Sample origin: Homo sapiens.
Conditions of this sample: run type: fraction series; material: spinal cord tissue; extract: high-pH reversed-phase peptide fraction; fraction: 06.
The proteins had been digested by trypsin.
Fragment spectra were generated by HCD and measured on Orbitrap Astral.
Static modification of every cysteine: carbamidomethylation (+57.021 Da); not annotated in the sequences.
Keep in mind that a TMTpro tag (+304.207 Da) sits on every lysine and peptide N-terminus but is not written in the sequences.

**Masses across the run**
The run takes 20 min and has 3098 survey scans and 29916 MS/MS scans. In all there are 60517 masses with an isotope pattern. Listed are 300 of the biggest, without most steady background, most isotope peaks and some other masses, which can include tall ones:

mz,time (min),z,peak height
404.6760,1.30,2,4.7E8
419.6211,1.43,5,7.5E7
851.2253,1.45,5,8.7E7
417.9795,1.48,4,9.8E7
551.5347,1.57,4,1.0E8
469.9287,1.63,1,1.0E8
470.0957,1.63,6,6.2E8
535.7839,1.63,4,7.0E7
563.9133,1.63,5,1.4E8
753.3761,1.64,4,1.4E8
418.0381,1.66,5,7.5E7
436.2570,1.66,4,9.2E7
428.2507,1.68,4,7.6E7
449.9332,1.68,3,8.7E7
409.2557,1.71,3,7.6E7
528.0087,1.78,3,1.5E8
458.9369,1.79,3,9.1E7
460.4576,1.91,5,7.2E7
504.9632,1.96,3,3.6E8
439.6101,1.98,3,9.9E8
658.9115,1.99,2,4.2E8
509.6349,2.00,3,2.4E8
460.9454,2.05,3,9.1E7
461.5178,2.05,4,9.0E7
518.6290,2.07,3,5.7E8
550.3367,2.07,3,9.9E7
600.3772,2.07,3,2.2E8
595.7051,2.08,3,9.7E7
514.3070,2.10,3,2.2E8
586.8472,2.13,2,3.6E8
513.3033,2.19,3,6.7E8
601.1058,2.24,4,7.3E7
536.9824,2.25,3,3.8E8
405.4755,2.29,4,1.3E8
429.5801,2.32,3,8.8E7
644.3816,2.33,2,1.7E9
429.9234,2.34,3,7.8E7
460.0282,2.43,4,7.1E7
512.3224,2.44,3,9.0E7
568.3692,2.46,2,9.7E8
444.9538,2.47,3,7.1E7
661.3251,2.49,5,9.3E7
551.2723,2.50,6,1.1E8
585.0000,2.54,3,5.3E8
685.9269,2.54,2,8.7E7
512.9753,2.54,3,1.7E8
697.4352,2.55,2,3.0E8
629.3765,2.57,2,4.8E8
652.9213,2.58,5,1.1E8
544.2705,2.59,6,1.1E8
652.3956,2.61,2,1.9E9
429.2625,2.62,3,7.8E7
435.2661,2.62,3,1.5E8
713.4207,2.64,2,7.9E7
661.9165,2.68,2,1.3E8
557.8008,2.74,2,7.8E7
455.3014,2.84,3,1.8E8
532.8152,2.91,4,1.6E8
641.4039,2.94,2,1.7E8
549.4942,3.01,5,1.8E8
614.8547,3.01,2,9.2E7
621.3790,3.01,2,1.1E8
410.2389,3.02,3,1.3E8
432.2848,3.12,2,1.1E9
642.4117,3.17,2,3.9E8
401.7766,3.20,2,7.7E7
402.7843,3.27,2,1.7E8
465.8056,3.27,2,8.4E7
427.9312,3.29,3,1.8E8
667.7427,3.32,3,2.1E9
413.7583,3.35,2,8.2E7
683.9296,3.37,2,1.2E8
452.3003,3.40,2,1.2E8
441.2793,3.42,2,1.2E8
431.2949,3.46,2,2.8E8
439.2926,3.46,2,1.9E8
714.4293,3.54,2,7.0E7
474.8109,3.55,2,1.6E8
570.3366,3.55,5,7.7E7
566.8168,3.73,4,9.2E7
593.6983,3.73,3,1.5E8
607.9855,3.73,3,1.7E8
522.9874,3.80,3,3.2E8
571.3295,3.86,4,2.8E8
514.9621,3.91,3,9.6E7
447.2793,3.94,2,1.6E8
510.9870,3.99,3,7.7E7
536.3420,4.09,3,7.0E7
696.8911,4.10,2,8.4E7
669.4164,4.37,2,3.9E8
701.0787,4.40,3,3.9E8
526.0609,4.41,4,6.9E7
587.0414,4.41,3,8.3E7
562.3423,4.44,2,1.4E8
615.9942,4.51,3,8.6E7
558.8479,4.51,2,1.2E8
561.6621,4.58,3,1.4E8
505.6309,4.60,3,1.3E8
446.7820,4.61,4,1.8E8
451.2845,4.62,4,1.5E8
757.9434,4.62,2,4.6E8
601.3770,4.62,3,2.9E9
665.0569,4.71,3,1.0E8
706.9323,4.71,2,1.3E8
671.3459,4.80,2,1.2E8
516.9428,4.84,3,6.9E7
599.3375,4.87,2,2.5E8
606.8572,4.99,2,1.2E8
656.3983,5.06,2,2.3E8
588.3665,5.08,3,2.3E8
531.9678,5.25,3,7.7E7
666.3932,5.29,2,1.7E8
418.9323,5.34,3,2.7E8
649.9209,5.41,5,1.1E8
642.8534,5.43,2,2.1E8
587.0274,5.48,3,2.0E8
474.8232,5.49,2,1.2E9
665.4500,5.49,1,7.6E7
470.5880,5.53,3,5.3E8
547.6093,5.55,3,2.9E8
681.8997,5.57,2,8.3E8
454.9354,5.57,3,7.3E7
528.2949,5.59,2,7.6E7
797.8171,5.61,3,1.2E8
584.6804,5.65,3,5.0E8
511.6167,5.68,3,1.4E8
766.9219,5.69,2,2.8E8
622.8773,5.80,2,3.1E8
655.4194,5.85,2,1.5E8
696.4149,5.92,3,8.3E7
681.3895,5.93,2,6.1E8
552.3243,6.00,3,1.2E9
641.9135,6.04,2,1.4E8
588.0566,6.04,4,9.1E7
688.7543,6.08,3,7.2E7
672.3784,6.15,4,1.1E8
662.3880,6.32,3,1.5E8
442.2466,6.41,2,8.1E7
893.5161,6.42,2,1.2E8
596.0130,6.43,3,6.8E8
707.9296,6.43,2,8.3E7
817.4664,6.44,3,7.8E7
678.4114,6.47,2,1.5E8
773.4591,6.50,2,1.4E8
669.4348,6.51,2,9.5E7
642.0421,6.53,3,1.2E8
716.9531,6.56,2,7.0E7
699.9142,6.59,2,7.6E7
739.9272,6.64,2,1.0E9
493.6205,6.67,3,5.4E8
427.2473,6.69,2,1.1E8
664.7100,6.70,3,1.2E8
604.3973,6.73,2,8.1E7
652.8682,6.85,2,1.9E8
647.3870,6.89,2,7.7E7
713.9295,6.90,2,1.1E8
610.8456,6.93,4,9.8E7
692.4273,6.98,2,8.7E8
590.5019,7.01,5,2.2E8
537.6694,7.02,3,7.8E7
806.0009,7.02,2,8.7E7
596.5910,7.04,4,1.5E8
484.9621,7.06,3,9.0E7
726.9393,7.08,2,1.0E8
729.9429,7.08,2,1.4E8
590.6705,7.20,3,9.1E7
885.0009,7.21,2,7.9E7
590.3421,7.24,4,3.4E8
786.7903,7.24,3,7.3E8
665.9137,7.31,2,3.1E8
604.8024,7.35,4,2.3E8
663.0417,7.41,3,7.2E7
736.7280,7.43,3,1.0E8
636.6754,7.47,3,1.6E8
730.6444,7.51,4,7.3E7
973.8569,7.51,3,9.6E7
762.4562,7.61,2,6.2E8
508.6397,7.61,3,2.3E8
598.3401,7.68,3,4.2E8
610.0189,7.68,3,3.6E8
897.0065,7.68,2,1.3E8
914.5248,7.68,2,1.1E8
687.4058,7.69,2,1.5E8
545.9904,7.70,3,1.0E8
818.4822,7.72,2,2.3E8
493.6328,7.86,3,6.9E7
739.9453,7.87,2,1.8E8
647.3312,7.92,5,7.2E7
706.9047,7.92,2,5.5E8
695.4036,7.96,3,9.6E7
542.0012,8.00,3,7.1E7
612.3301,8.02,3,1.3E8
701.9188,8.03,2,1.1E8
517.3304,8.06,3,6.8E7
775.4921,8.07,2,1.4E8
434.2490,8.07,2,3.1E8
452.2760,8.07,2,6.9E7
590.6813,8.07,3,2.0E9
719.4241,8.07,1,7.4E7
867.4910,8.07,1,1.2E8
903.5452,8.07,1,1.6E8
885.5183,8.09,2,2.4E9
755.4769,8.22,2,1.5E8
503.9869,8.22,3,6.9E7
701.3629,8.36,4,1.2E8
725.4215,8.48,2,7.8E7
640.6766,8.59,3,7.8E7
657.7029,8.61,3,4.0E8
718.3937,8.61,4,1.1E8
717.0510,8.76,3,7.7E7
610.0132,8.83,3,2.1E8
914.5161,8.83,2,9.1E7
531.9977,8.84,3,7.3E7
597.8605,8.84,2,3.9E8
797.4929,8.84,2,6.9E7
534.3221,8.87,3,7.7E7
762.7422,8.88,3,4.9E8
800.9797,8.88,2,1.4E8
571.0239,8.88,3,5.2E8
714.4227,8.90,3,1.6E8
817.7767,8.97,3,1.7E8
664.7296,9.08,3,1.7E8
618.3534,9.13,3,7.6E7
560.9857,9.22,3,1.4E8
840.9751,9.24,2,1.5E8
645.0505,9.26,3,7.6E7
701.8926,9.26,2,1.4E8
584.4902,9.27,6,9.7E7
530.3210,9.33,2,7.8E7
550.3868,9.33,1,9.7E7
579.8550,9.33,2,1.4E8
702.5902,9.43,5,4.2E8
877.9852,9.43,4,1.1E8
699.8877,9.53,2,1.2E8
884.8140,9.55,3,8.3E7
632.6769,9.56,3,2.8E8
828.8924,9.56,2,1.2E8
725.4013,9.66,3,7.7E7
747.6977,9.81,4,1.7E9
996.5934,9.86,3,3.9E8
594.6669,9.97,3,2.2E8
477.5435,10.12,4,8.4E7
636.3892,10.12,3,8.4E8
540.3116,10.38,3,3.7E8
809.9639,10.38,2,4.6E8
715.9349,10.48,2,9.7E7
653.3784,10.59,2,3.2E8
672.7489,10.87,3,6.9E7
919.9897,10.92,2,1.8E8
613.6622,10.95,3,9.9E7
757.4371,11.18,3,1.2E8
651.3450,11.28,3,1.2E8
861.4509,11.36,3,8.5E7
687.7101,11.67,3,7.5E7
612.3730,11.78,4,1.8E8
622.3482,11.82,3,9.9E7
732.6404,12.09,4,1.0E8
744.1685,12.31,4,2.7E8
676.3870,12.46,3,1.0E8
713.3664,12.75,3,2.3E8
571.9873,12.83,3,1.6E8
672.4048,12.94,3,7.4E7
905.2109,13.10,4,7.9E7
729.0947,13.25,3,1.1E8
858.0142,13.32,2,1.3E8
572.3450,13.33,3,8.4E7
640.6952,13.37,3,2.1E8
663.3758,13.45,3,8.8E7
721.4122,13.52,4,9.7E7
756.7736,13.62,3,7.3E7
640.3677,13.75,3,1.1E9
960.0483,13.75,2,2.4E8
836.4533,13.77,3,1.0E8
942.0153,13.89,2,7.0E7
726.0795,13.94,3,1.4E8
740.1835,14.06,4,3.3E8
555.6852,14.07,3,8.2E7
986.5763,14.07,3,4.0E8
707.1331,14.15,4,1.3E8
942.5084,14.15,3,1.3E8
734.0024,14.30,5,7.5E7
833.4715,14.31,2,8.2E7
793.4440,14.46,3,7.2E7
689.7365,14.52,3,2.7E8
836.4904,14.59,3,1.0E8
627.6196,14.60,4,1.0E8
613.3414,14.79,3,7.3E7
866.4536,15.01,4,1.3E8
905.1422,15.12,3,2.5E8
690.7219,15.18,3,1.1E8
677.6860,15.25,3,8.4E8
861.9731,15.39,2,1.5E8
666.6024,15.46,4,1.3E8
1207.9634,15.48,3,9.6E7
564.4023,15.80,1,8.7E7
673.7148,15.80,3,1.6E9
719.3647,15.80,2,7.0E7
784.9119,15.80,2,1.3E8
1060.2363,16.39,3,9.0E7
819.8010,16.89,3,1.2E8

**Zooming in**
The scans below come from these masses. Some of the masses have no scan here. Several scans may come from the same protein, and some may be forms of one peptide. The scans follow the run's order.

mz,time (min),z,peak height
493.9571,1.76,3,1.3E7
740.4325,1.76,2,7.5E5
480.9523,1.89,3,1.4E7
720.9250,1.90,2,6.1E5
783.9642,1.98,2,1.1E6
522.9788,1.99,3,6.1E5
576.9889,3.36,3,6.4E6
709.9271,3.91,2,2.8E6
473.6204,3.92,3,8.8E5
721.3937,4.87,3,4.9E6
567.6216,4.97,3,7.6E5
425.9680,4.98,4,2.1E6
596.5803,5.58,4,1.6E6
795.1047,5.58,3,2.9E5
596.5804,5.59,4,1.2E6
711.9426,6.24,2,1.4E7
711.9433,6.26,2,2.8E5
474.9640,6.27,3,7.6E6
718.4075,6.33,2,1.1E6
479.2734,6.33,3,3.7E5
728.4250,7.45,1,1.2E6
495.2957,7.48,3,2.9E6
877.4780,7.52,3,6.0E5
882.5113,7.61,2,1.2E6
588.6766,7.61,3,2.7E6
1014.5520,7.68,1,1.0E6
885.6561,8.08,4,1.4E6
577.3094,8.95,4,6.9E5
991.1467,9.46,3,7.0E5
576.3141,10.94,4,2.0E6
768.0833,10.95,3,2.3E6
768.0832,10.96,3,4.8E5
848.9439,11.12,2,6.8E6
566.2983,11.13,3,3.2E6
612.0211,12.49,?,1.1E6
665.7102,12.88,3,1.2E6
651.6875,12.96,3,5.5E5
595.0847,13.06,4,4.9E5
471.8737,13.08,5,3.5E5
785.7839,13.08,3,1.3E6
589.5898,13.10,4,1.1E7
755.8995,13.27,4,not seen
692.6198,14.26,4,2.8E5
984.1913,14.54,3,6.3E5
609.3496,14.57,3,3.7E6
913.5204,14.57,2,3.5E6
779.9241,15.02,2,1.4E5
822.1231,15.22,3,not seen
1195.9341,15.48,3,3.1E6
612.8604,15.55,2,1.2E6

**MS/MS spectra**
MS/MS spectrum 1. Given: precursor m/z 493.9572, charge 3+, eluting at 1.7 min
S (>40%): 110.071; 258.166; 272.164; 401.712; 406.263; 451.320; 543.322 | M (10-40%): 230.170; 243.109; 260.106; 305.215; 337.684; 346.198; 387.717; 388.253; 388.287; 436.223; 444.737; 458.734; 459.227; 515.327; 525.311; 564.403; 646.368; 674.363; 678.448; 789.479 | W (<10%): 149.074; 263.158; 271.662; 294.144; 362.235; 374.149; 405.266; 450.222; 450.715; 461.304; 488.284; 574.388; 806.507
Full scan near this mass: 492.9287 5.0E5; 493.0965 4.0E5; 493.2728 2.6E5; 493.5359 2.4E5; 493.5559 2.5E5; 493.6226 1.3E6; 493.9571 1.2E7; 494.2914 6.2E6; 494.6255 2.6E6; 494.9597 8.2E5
Fragment assignments:
451.32: y1
564.40: y2
678.45: y3
806.51: y4
406.26: b1
543.32: b2
272.16: b2^2+
674.36: b3
337.68: b3^2+
401.71: b4^2+
458.73: b5^2+
789.48: y4-17
525.31: b2-18
263.16: b2-18^2+
450.22: b5-17^2+
515.33: a2
646.37: a3
488.28: p-17^3+
243.11: int QN
260.11: int MQ
374.15: int MQN
110.07: immonium H
305.22: intact tag
Best match: THMQNIK
Assignment confidence: very high, 99%
Lower-ranked matches: none

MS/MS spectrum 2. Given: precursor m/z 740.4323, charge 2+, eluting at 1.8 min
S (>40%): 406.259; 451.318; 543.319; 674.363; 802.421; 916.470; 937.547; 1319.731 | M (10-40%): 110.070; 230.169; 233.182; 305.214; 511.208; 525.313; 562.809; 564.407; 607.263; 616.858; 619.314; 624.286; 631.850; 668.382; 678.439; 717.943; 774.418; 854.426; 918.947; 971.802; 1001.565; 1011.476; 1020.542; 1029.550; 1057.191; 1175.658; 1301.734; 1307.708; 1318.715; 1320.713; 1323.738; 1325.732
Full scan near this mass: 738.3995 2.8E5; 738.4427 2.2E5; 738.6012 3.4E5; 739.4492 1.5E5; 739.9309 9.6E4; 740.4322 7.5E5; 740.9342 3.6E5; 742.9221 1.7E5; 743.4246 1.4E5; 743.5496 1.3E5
The same neutral mass as scan 1, in a different charge state and at about the same time. Recurring here: scan 1's b1, b2, b3, y1, y2 and y3.
Fragment assignments:
451.32: y1
564.41: y2
678.44: y3
937.55: y5
406.26: b1
543.32: b2
674.36: b3
802.42: b4
916.47: b5
1029.55: b6
525.31: b2-18
511.21: int HMQN
110.07: immonium H
305.21: intact tag
Best match: THMQNIK
Assignment confidence: high, 95%
Lower-ranked matches: none

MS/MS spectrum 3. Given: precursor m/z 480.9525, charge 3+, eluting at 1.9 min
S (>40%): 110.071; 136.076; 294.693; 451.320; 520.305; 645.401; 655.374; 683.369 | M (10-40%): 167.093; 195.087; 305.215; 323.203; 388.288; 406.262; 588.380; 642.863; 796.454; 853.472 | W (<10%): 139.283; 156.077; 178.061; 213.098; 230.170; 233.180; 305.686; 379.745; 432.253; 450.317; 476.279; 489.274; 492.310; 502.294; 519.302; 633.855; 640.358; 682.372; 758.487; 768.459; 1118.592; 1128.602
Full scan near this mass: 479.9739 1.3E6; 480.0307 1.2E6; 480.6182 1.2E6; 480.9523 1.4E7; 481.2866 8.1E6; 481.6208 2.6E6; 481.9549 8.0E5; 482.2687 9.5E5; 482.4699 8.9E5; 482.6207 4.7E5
Fragment assignments:
451.32: y1
588.38: y2
294.69: y2^2+
645.40: y3
323.20: y3^2+
758.49: y4
379.75: y4^2+
406.26: b1
520.31: b2
683.37: b3
796.45: b4
853.47: b5
502.29: b2-18
492.31: a2
655.37: a3
768.46: a4
167.09: int GH-28
195.09: int GH
110.07: immonium H
136.08: immonium Y
305.22: intact tag
Best match: TNYIGHK
Assignment confidence: very high, 99%
Lower-ranked matches: none

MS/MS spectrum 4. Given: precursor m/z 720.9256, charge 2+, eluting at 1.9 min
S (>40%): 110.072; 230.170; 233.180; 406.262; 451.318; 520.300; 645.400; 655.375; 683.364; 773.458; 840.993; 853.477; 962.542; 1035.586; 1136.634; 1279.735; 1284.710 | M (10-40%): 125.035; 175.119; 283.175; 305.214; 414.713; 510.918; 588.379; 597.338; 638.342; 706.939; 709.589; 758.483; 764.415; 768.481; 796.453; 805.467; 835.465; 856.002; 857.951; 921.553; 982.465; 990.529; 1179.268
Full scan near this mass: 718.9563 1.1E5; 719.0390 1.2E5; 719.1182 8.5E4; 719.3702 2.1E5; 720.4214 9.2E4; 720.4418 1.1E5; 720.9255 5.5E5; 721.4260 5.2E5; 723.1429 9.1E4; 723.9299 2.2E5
Same neutral mass as scan 3, at another charge and at about the same time. Recurring here: that scan's b2, b3, b4, b5, y1, y2, y3 and y4.
Fragment assignments:
451.32: y1
588.38: y2
645.40: y3
758.48: y4
921.55: y5
1035.59: y6
406.26: b1
520.30: b2
683.36: b3
796.45: b4
853.48: b5
990.53: b6
835.47: b5-18
655.38: a3
962.54: a6
110.07: immonium H
305.21: intact tag
Best match: TNYIGHK
Assignment confidence: very high, 99%
Lower-ranked matches: none

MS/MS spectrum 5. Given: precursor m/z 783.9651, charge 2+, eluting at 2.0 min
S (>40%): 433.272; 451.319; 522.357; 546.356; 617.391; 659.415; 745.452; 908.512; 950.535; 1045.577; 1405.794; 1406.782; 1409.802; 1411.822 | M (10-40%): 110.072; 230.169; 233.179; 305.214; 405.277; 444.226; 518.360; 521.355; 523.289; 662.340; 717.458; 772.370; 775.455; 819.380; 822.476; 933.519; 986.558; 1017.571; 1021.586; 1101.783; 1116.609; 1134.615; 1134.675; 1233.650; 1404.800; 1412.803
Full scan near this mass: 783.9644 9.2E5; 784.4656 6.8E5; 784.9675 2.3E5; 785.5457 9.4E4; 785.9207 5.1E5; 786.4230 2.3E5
Fragment assignments:
451.32: y1
522.36: y2
659.42: y3
822.48: y4
950.54: y5
1021.59: y6
433.27: b1
546.36: b2
617.39: b3
745.45: b4
908.51: b5
1045.58: b6
523.29: b6^2+
1116.61: b7
933.52: y5-17
405.28: a1
518.36: a2
717.46: a4
775.46: p-17^2+
110.07: immonium H
305.21: intact tag
Best match: QLAQYHAK
Assignment confidence: very high, 99%
Lower-ranked matches: none

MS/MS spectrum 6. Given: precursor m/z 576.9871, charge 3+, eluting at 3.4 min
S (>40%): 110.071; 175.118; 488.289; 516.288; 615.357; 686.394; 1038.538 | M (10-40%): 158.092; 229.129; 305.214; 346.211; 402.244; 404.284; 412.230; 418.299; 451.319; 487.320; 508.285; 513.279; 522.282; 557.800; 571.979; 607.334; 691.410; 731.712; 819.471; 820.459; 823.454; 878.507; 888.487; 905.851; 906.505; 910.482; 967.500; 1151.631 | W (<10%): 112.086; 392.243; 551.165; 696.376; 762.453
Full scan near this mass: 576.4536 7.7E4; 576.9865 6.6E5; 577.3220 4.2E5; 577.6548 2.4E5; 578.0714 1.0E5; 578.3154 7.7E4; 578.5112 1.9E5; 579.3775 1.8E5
Fragment assignments:
175.12: y1
402.24: y4
516.29: y5
615.36: y6
686.39: y7
823.45: y8
412.23: y8^2+
910.48: y9
967.50: y10
1038.54: y11
1151.63: y12
418.30: b1
691.41: b3
762.45: b4
819.47: b5
906.51: b6
522.28: b7^2+
557.80: b8^2+
607.33: b9^2+
158.09: y1-17
229.13: y2-17
888.49: b6-18
513.28: b7-18^2+
878.51: a6
110.07: immonium H
112.09: immonium R-17
305.21: intact tag
Best match: LCIAGSHAVNGVAR
Assignment confidence: very high, 99%
Lower-ranked matches: none

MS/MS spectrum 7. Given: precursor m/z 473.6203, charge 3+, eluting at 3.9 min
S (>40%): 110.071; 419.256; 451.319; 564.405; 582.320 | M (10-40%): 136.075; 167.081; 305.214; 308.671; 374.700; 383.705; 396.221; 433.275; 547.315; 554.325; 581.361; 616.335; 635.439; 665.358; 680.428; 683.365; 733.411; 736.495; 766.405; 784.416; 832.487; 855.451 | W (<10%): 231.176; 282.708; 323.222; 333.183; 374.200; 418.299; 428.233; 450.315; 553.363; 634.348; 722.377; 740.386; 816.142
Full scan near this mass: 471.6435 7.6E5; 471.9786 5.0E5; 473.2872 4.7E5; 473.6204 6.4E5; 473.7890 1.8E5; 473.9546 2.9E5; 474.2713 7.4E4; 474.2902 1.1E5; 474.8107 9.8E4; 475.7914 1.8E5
Fragment assignments:
451.32: y1
564.41: y2
282.71: y2^2+
635.44: y3
736.50: y4
419.26: b2
582.32: b3
683.37: b4
784.42: b5
855.45: b6
665.36: b4-18
766.41: b5-18
554.33: a3
136.08: immonium Y
305.21: intact tag
Best match: GGYTTALK
Assignment confidence: very high, 99%
Lower-ranked matches: none

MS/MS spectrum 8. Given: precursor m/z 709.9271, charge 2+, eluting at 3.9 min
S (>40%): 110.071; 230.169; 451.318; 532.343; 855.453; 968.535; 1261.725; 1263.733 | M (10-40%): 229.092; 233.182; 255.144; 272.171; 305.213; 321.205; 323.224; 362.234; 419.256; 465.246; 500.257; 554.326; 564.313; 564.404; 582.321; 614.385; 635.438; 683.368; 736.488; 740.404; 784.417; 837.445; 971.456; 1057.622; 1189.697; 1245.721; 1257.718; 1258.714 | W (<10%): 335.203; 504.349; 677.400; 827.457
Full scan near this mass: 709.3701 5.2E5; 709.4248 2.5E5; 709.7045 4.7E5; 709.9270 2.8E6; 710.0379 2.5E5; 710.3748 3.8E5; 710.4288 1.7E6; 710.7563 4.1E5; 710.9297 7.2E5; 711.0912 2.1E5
The same neutral mass as scan 7, in a different charge state and at about the same time. Recurring here: that scan's b3, b4, b5, b6, y1, y2, y3 and y4.
Fragment assignments:
451.32: y1
564.40: y2
635.44: y3
736.49: y4
1057.62: y7
362.23: b1
419.26: b2
582.32: b3
683.37: b4
784.42: b5
855.45: b6
968.54: b7
564.31: b3-18
837.45: b6-18
554.33: a3
827.46: a6
305.21: intact tag
Best match: GGYTTALK
Assignment confidence: very high, 99%
Lower-ranked matches: none

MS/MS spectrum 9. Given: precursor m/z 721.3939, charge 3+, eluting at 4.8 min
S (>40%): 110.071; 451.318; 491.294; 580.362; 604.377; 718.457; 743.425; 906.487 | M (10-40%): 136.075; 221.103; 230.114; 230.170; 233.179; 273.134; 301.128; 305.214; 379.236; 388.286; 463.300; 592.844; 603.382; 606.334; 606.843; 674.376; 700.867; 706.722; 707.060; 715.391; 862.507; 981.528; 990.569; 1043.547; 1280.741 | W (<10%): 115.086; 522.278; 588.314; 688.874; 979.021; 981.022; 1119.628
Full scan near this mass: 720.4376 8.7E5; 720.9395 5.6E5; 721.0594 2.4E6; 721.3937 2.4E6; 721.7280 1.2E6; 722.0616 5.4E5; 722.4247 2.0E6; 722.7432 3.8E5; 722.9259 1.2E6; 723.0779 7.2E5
Fragment assignments:
451.32: y1
580.36: y2
743.43: y3
906.49: y4
1043.55: y5
522.28: y5^2+
491.29: b1
604.38: b2
990.57: b5
700.87: b8-18^2+
463.30: a1
715.39: p-17^3+
273.13: int HY-28
301.13: int HY
110.07: immonium H
136.08: immonium Y
305.21: intact tag
Best match: WIRTQ(+0.98)QHYYEK at M+1
Assignment confidence: high, 85%
Lower-ranked matches: WIRTQQ(+0.98)HYYEK at M+1 [very low, 5%]

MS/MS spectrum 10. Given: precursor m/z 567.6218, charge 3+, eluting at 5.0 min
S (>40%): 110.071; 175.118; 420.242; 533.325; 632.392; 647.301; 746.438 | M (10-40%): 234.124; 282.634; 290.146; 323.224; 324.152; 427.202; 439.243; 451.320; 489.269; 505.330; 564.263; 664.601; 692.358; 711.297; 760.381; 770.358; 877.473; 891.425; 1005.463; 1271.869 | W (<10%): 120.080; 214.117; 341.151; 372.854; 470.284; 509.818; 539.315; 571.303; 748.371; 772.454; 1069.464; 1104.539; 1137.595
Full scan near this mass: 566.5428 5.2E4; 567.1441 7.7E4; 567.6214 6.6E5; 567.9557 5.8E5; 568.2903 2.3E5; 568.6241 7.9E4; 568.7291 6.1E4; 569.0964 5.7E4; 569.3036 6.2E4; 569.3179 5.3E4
Fragment assignments:
175.12: y1
290.15: y2
427.20: y3
564.26: y4
282.63: y4^2+
711.30: y5
1069.46: y8
420.24: b1
533.33: b2
632.39: b3
746.44: b4
877.47: b5
1137.60: b7
647.30: y5-64
760.38: y6-64
891.43: y7-64
1005.46: y8-64
1104.54: y9-64
505.33: a2
214.12: int VN
110.07: immonium H
Best match: DIVNMLM(+15.99)HHDR
Assignment confidence: very high, 99%
Lower-ranked matches: none

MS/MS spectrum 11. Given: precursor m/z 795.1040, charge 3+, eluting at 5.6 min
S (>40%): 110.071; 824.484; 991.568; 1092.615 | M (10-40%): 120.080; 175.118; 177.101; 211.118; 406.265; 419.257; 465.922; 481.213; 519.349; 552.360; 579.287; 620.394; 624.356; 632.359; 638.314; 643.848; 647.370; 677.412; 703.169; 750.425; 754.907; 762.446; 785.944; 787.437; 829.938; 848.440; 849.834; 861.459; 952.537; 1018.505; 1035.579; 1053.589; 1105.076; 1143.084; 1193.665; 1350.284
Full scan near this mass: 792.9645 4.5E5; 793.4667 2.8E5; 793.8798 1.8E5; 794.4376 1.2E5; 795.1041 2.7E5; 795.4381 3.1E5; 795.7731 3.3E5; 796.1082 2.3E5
Fragment assignments:
175.12: y1
991.57: y9
1092.62: y10
1193.67: y11
406.27: b1
519.35: b2
620.39: b3
677.41: b4
824.48: b5
952.54: b6
1053.59: b7
481.21: y4-17
1035.58: b7-18
110.07: immonium H
120.08: immonium F
Best match: TITGFQTHTTPVLLAHGER
Assignment confidence: very high, 99%
Lower-ranked matches: none

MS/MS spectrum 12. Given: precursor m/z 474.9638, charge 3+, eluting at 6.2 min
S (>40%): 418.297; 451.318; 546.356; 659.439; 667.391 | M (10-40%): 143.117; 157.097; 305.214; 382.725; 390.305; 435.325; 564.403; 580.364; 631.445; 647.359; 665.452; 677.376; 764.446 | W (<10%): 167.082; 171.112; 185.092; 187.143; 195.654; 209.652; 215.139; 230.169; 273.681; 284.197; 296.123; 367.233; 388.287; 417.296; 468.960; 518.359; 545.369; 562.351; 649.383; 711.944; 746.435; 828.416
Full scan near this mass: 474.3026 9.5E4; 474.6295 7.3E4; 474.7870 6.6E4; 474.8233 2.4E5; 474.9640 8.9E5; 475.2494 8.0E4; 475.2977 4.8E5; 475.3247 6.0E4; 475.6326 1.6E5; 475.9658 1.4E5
Fragment assignments:
451.32: y1
580.36: y2
667.39: y3
764.45: y4
382.73: y4^2+
418.30: b1
546.36: b2
659.44: b3
562.35: y2-18
649.38: y3-18
746.44: y4-18
390.31: a1
518.36: a2
631.45: a3
468.96: p-18^3+
711.94: p^2+
157.10: int PS-28
167.08: int PS-18
185.09: int PS
305.21: intact tag
Best match: IQLPSEK
Assignment confidence: very high, 99%
Lower-ranked matches: none

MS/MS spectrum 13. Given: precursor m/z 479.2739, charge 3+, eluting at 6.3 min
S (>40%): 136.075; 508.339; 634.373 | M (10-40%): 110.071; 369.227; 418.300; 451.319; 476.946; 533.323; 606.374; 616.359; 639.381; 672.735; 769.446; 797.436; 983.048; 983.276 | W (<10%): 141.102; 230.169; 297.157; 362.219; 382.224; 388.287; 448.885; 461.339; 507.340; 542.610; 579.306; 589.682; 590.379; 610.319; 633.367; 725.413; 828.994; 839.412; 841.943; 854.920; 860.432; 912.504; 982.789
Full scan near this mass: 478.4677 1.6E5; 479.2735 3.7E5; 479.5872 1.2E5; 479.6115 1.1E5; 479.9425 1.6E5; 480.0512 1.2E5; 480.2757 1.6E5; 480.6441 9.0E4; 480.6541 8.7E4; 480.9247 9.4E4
Fragment assignments:
451.32: y1
508.34: y2
639.38: y3
418.30: b1
533.32: b2
634.37: b3
797.44: b4
616.36: b3-18
606.37: a3
136.08: immonium Y
Best match: LDTYMGK
Assignment confidence: very high, 98%
Lower-ranked matches: none

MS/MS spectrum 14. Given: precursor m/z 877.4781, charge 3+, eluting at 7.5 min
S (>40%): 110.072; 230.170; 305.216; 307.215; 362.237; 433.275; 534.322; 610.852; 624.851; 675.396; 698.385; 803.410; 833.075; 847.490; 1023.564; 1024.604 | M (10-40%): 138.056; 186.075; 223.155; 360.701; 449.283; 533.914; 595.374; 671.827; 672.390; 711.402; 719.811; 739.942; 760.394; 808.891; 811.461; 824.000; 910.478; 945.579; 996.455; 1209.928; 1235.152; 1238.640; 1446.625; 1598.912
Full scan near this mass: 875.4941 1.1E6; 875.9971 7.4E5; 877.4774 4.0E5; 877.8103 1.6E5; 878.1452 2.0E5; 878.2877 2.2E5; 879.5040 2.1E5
Fragment assignments:
698.39: y3
811.46: y4
760.39: y10^2+
675.40: b4
1024.60: b7
624.85: b9^2+
910.48: b14^2+
672.39: b10-18^2+
110.07: immonium H
Best match: ALADLVHSHIQSNELCSK
Assignment confidence: high, 90%
Lower-ranked matches: none

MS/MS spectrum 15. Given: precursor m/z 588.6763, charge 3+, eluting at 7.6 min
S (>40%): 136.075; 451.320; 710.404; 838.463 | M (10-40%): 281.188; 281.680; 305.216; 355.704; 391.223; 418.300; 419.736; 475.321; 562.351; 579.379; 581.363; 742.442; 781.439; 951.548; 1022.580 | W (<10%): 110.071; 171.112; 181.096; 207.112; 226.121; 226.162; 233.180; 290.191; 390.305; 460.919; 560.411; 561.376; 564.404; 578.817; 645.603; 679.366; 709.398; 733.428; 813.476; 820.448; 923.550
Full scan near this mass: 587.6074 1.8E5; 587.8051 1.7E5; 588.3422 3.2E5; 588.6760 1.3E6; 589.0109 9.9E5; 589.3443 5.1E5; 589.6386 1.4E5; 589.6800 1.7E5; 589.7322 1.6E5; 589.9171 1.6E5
Fragment assignments:
451.32: y1
226.16: y1^2+
579.38: y2
290.19: y2^2+
742.44: y3
813.48: y4
418.30: b1
581.36: b2
710.40: b3
781.44: b4
838.46: b5
951.55: b6
1022.58: b7
562.35: y2-17
281.68: y2-17^2+
820.45: b5-18
390.31: a1
923.55: a6
171.11: int GL
136.08: immonium Y
305.22: intact tag
Best match: LYEAGLAYQK
Assignment confidence: very high, 99%
Lower-ranked matches: none

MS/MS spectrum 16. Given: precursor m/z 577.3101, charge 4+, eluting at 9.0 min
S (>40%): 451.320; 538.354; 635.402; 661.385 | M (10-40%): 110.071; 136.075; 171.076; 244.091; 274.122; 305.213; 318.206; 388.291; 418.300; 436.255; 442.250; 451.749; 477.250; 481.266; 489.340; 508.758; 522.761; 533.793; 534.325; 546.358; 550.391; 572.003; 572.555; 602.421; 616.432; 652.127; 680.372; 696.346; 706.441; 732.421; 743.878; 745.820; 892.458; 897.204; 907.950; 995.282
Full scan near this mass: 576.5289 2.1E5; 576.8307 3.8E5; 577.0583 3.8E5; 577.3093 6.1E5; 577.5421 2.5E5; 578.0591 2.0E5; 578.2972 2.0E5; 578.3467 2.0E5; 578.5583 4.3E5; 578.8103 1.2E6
Fragment assignments:
451.32: y1
538.35: y2
635.40: y3
318.21: y3^2+
706.44: y4
418.30: b1
489.34: b2
546.36: b3
661.39: b4
732.42: b5
892.46: b6
572.56: p-18^4+
244.09: int AGD
274.12: int CL
136.08: immonium Y
305.21: intact tag
Best match: LAGDACTCLYAVAPSK at M+1
Assignment confidence: very high, 99%
Lower-ranked matches: none

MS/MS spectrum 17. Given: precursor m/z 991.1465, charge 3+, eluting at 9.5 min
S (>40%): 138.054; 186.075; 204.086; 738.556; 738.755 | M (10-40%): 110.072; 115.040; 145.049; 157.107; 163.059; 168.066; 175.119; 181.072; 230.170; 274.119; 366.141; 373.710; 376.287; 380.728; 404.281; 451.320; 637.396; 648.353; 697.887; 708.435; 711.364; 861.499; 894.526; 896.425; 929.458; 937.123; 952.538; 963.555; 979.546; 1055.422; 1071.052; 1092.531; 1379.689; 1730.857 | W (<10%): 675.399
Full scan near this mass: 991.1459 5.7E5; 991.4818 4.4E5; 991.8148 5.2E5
Fragment assignments: no assignments
Best match: no peptide assigned

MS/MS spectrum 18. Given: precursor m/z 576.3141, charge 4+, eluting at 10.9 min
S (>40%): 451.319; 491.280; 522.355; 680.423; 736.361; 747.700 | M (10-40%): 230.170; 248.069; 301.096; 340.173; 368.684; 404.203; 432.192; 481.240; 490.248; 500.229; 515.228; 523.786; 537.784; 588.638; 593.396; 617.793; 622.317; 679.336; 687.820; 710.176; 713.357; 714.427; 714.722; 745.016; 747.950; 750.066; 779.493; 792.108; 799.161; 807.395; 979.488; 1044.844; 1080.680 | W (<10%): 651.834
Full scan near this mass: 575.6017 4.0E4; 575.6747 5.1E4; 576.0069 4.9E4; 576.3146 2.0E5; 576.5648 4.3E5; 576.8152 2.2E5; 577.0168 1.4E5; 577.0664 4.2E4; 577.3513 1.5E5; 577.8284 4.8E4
Fragment assignments:
451.32: y1
522.36: y2
593.40: y3
680.42: y4
779.49: y5
491.28: b2
622.32: b3
679.34: b4
736.36: b5
807.40: b6
979.49: b8
248.07: int CS
432.19: int ICSA
Best match: ADMGGAATICSAIVSAAK
Assignment confidence: very high, 99%
Lower-ranked matches: none

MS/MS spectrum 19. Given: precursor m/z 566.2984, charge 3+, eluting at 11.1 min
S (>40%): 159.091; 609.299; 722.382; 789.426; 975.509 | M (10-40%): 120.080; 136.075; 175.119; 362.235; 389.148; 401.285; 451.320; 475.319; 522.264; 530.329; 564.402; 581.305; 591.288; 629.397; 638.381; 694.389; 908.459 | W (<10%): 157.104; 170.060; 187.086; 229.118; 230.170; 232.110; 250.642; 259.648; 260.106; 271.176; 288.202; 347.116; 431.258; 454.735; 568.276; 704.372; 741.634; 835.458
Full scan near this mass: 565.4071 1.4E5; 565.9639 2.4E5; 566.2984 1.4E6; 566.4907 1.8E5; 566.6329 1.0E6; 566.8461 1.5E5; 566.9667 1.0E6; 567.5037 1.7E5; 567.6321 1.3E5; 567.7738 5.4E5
Fragment assignments:
175.12: y1
288.20: y2
401.29: y3
530.33: y4
629.40: y5
789.43: y6
975.51: y7
362.24: b1
522.26: b2
609.30: b3
722.38: b4
908.46: b5
271.18: y2-17
591.29: b3-18
704.37: b4-18
581.31: a3
694.39: a4
229.12: int VE
232.11: int CV-28
260.11: int CV
347.12: int WC
389.15: int CVE
159.09: immonium W
Best match: GCSLWCVELIR
Assignment confidence: very high, 99%
Lower-ranked matches: none

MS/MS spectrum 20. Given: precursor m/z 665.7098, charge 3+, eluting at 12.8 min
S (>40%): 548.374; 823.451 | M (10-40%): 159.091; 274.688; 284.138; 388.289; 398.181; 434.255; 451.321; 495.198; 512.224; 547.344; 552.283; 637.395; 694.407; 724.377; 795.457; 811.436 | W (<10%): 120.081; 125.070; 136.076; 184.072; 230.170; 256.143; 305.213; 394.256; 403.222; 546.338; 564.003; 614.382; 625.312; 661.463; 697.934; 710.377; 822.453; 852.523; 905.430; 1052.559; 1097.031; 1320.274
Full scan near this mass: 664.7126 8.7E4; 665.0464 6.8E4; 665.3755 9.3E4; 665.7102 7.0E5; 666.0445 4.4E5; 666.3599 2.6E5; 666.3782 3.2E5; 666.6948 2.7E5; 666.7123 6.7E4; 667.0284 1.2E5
Fragment assignments:
451.32: y1
548.37: y2
274.69: y2^2+
661.46: y3
434.26: b1
547.34: b2
694.41: b3
823.45: b4
795.46: a4
256.14: int PW-28
284.14: int PW
398.18: int PWN
512.22: int PWNN
625.31: int PWNNL
120.08: immonium F
159.09: immonium W
305.21: intact tag
Best match: ELFEPWNNLPK
Assignment confidence: very high, 99%
Lower-ranked matches: none

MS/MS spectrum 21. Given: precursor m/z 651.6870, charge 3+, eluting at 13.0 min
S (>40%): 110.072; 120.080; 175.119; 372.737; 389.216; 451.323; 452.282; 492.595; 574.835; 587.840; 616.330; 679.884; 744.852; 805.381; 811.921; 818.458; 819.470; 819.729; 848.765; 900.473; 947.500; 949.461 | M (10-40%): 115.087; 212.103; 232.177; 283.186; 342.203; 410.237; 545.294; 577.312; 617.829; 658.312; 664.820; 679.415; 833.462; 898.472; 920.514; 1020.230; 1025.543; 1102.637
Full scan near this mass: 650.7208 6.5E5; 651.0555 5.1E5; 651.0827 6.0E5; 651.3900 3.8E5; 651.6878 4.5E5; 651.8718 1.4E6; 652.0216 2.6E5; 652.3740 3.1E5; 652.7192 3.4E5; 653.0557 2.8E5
Fragment assignments:
175.12: y1
389.22: y3
658.31: y6
805.38: y7
452.28: b1
574.84: b8^2+
819.47: b4-17
410.24: b4-17^2+
120.08: immonium F
Best match: FLN(+0.98)RVAAAFPGDVDR
Assignment confidence: low, 45%
Lower-ranked matches: none

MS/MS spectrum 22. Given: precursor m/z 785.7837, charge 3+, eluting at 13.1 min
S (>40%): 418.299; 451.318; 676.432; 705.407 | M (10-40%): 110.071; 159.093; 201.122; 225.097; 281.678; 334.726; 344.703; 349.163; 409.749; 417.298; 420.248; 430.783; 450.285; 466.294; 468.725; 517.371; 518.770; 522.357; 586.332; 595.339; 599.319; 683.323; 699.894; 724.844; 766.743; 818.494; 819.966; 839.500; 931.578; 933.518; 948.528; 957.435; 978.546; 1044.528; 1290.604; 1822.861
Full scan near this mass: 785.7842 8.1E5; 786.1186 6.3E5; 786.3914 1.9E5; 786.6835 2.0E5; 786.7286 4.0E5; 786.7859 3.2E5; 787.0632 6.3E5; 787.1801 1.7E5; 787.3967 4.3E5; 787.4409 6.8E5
Fragment assignments:
451.32: y1
676.43: y3
839.50: y4
420.25: y4^2+
418.30: b1
705.41: b4
818.49: b5
931.58: b6
281.68: y2-17^2+
Best match: ITADLLSNGIDVYPQK
Assignment confidence: high, 90%
Lower-ranked matches: none

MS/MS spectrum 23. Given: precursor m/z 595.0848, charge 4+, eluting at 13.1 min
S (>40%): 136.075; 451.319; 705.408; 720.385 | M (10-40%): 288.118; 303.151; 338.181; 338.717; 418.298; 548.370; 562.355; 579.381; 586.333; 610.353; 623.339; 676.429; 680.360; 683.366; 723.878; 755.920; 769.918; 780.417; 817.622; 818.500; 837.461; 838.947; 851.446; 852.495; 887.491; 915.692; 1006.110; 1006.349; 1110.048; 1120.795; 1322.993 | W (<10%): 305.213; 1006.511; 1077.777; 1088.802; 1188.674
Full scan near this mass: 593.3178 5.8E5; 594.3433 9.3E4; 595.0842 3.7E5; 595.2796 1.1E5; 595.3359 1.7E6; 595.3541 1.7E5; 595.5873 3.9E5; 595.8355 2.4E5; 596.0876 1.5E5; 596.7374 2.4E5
Compared with scan 22, the neutral mass is about 21.98 Da heavier. The peaks in common include scan 22's b1, b4, b5, y1 and y3.
Fragment assignments:
451.32: y1
579.38: y2
676.43: y3
338.72: y3^2+
1188.67: y7
623.34: y8^2+
680.36: y9^2+
723.88: y10^2+
780.42: y11^2+
418.30: b1
705.41: b4
818.50: b5
562.36: y2-17
288.12: int TAD
136.08: immonium Y
305.21: intact tag
Best match: ITADLLSNGIDVYPQK with a sodium ion in place of a proton (+21.982 Da) (unlocalised)
Assignment confidence: high, 90%
Lower-ranked matches: none

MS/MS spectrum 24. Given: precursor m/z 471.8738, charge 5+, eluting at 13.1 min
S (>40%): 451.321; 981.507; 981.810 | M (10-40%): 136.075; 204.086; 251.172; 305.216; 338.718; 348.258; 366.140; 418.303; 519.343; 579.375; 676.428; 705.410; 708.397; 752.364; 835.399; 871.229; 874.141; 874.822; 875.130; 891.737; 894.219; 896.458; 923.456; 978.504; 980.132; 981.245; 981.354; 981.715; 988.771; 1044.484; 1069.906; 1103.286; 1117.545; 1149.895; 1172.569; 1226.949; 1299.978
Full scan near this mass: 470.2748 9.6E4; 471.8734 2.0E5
Same neutral mass as scan 22, at another charge and at about the same time. Recurring here: that scan's b4, y1 and y3.
Fragment assignments:
451.32: y1
579.38: y2
676.43: y3
338.72: y3^2+
519.34: b2
705.41: b4
136.08: immonium Y
Best match: ITADLLSNGIDVYPQK
Assignment confidence: high, 90%
Lower-ranked matches: none

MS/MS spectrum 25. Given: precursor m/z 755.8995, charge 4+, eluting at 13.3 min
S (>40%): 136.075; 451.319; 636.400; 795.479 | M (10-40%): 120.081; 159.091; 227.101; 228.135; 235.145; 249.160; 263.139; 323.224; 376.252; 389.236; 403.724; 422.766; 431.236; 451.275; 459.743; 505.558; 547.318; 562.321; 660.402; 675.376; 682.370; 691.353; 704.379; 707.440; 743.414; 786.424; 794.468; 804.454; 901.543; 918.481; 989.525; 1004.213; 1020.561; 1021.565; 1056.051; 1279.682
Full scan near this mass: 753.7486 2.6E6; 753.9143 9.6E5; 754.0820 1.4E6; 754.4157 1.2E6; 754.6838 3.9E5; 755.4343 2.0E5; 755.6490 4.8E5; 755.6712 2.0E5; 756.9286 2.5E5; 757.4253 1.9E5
Fragment assignments:
562.32: b2
691.35: b3
804.45: b4
918.48: b6
989.53: b7
228.14: y4-17^2+
786.42: b4-18
136.08: immonium Y
159.09: immonium W
Best match: QEELGGAVYVYLNQGGHWAGISPLR at M+2
Assignment confidence: very low, 35%
Lower-ranked matches: none

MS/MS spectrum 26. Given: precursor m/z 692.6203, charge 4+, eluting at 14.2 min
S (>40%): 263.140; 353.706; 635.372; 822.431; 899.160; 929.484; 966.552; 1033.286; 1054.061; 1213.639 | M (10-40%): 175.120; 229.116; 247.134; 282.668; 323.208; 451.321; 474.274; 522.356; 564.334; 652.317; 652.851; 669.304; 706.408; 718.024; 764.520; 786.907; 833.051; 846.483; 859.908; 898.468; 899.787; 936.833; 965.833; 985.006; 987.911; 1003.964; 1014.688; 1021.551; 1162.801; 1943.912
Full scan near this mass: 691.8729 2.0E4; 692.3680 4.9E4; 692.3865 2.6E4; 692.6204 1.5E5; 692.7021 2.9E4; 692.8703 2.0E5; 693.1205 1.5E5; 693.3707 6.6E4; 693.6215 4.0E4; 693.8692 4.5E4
Fragment assignments:
451.32: y1
522.36: y2
564.33: b3
635.37: b4
706.41: b5
822.43: b13^2+
929.48: b15^2+
985.01: b16-18^2+
Best match: TSAAAQLDELMAHLTEMQAK
Assignment confidence: high, 90%
Lower-ranked matches: none

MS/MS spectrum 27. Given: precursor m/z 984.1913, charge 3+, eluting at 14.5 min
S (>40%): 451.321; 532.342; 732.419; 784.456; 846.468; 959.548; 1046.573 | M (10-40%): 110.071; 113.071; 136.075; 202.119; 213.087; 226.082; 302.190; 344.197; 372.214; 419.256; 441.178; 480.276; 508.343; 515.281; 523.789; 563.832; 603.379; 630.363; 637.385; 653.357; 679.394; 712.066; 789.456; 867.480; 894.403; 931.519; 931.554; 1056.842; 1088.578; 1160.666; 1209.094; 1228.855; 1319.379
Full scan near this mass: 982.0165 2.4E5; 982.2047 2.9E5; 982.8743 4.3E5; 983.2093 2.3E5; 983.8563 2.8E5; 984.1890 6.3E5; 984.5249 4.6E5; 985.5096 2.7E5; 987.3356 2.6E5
Fragment assignments:
451.32: y1
508.34: y2
637.39: y3
784.46: y4
931.52: y5
419.26: b1
532.34: b2
603.38: b3
732.42: b4
846.47: b5
959.55: b6
1046.57: b7
789.46: b11^2+
931.55: a6
136.08: immonium Y
Best match: NLAENISRVLYPNDN(+0.98)FFEGK at M+1
Assignment confidence: low, 50%
Lower-ranked matches: NLAENISRVLYPN(+0.98)DNFFEGK at M+1 [very low, 35%]

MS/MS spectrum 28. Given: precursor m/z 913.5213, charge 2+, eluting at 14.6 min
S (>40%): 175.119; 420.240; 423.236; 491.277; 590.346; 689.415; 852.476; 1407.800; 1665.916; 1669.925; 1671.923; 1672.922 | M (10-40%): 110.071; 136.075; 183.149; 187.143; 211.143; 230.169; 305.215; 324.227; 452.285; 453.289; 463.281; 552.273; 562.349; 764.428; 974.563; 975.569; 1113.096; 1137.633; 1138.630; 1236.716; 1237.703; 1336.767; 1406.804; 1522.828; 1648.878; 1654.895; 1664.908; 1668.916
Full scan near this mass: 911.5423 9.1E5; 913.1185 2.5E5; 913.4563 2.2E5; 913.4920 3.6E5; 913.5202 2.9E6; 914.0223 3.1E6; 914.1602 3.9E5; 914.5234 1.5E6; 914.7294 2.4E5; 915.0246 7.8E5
Fragment assignments:
175.12: y1
423.24: y3
552.27: y4
764.43: y6
974.56: y8
1137.63: y9
1406.80: y12
420.24: b1
491.28: b2
590.35: b3
689.42: b4
852.48: b5
463.28: a2
562.35: a3
183.15: int PI-28
211.14: int PI
324.23: int PIL
136.08: immonium Y
305.22: intact tag
Best match: DAVVYPILVEFTR
Assignment confidence: very high, 99%
Lower-ranked matches: none

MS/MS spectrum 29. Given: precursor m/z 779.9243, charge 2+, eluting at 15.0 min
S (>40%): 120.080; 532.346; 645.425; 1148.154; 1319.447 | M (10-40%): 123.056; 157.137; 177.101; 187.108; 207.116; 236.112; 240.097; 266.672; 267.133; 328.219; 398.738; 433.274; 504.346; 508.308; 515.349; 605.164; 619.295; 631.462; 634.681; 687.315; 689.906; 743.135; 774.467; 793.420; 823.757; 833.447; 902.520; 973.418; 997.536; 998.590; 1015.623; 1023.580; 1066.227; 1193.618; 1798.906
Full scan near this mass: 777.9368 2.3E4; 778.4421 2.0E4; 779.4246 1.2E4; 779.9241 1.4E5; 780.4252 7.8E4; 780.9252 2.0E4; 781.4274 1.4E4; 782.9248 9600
Fragment assignments:
433.27: b1
532.35: b2
645.43: b3
774.47: b4
902.52: b5
1015.62: b6
998.59: b6-17
504.35: a2
120.08: immonium F
Best match: QVIEQLSSGFF
Assignment confidence: very high, 99%
Lower-ranked matches: none

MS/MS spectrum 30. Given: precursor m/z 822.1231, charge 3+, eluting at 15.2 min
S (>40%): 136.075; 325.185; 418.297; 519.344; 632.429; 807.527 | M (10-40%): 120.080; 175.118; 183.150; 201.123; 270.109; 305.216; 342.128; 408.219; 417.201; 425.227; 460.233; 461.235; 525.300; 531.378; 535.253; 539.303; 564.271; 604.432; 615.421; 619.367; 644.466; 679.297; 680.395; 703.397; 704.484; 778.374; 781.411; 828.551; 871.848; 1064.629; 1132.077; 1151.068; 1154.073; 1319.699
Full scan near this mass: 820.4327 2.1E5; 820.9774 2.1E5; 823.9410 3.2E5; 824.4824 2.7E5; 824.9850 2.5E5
Fragment assignments:
175.12: y1
564.27: y5
679.30: y6
418.30: b1
531.38: b2
644.47: b3
807.53: b4
1064.63: b6
136.08: immonium Y
305.22: intact tag
Best match: LLLYQEPLLALDVDSTNSR
Assignment confidence: very high, 99%
Lower-ranked matches: none

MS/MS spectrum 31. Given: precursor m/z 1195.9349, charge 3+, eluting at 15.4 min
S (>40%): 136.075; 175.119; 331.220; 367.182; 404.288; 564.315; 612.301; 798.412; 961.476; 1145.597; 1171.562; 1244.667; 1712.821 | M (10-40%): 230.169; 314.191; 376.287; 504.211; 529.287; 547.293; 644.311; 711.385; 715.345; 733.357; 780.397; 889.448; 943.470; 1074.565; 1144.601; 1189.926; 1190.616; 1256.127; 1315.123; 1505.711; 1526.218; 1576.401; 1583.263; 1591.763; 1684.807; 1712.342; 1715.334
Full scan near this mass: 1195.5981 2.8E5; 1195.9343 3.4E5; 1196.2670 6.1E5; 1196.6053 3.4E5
Fragment assignments:
175.12: y1
331.22: y2
547.29: y4
733.36: y6
367.18: y6^2+
612.30: y10^2+
1256.13: y23^2+
404.29: b1
564.32: b2
711.39: b3
798.41: b4
961.48: b5
1074.57: b6
1145.60: b7
1244.67: b8
314.19: y2-17
529.29: y4-18
644.31: y5-18
715.35: y6-18
1505.71: y13-17
780.40: b4-18
943.47: b5-18
376.29: a1
1189.93: p-17^3+
136.08: immonium Y
Best match: VCFSYIAVPSSYSPTVALDYVLDADTDRR at M+1
Assignment confidence: high, 85%
Lower-ranked matches: VCFSYIAVPSSYSPTVALDYLVDADTDRR at M+1 [very low, 5%]
These differ by one swap of neighbours.

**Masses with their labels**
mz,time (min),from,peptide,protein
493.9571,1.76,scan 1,THMQNIK,SEPTIN9
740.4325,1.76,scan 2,THMQNIK,SEPTIN9
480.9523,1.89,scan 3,TNYIGHK,THBS1
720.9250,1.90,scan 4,TNYIGHK,THBS1
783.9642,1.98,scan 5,QLAQYHAK,PSMD2
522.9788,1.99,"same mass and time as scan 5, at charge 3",QLAQYHAK,PSMD2
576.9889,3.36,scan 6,LCIAGSHAVNGVAR,PYGM
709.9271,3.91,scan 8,GGYTTALK,SKIC3
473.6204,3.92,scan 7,GGYTTALK,SKIC3
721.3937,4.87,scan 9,WIRTQ(+0.98)QHYYEK at M+1,PYGM
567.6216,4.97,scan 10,DIVNMLM(+15.99)HHDR,PYGM (or a close relative)
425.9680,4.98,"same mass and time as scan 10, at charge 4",DIVNMLM(+15.99)HHDR,PYGM (or a close relative)
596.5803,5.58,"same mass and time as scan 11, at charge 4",TITGFQTHTTPVLLAHGER,PSMD2
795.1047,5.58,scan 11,TITGFQTHTTPVLLAHGER,PSMD2
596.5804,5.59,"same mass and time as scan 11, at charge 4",TITGFQTHTTPVLLAHGER,PSMD2
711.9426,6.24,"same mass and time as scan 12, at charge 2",IQLPSEK,GABARAPL2
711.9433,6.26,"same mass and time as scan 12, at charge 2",IQLPSEK,GABARAPL2
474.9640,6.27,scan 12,IQLPSEK,GABARAPL2
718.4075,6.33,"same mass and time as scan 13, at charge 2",LDTYMGK,SKIC3
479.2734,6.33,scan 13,LDTYMGK,SKIC3
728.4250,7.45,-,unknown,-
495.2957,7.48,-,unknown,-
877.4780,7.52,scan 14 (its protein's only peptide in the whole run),ALADLVHSHIQSNELCSK,FECH (rests on one peptide)
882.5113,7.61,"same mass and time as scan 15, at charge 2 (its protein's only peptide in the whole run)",LYEAGLAYQK,LARS2 (rests on one peptide)
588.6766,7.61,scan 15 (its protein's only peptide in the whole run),LYEAGLAYQK,LARS2 (rests on one peptide)
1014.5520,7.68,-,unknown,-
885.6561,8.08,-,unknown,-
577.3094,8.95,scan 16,LAGDACTCLYAVAPSK at M+1,SKIC3
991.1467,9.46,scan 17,unknown,-
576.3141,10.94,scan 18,ADMGGAATICSAIVSAAK,LAP3
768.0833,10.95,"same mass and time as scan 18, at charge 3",ADMGGAATICSAIVSAAK,LAP3
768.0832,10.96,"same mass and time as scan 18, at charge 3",ADMGGAATICSAIVSAAK,LAP3
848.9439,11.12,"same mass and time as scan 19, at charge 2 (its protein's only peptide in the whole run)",GCSLWCVELIR,QNG1 (rests on one peptide)
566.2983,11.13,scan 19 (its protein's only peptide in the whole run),GCSLWCVELIR,QNG1 (rests on one peptide)
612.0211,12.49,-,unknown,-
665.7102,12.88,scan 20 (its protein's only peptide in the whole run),ELFEPWNNLPK,APOBEC3G (rests on one peptide)
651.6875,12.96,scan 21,FLN(+0.98)RVAAAFPGDVDR (only a guess),"PYGM, if the peptide is right"
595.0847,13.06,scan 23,"ITADLLSNGIDVYPQK plus a sodium ion in place of a proton (+21.982 Da), site not determined",SEPTIN9
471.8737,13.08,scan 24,ITADLLSNGIDVYPQK,SEPTIN9
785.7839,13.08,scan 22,ITADLLSNGIDVYPQK,SEPTIN9
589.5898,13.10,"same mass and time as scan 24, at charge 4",ITADLLSNGIDVYPQK,SEPTIN9
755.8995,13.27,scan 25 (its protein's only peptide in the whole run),QEELGGAVYVYLNQGGHWAGISPLR at M+2 (only a guess),"ITGA7, if the peptide is right (rests on one peptide)"
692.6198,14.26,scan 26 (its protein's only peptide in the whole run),TSAAAQLDELMAHLTEMQAK,LPXN (rests on one peptide)
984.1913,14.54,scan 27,NLAENISRVLYPNDN(+0.98)FFEGK at M+1 (uncertain),PYGM (or a close relative)
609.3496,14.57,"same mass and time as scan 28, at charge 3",DAVVYPILVEFTR,HYOU1
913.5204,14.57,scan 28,DAVVYPILVEFTR,HYOU1
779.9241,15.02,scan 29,QVIEQLSSGFF,PYGM
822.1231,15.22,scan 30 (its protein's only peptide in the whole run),LLLYQEPLLALDVDSTNSR,P2RX7 (rests on one peptide)
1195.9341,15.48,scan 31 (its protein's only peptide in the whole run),VCFSYIAVPSSYSPTVALDYVLDADTDRR at M+1,ITGA7 (rests on one peptide)
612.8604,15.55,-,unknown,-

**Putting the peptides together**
- Scans 1, 2, 22, 23 and 24: 2 peptides of Septin-9 (SEPTIN9, Q9UHD8). These scans cover residues 461-476 and 543-549 of its 586 residues.
- Scans 5 and 11: 2 peptides of 26S proteasome non-ATPase regulatory subunit 2 (PSMD2, Q13200). These scans cover residues 747-754 and 861-879 of its 908 residues.
- Scans 6, 9, 10, 27 and 29: 5 peptides of Glycogen phosphorylase, muscle form (PYGM, P11217). These scans cover residues 68-78, 271-290, 445-458, 741-751 and 761-771 of its 842 residues. 2 of the peptides could also come from a close relative. Scan 21 may belong here too.
- Scans 7, 8, 13 and 16: 3 peptides of Superkiller complex protein 3 (SKIC3, Q6PGP7). These scans cover residues 488-494, 612-619 and 719-734 of its 1564 residues.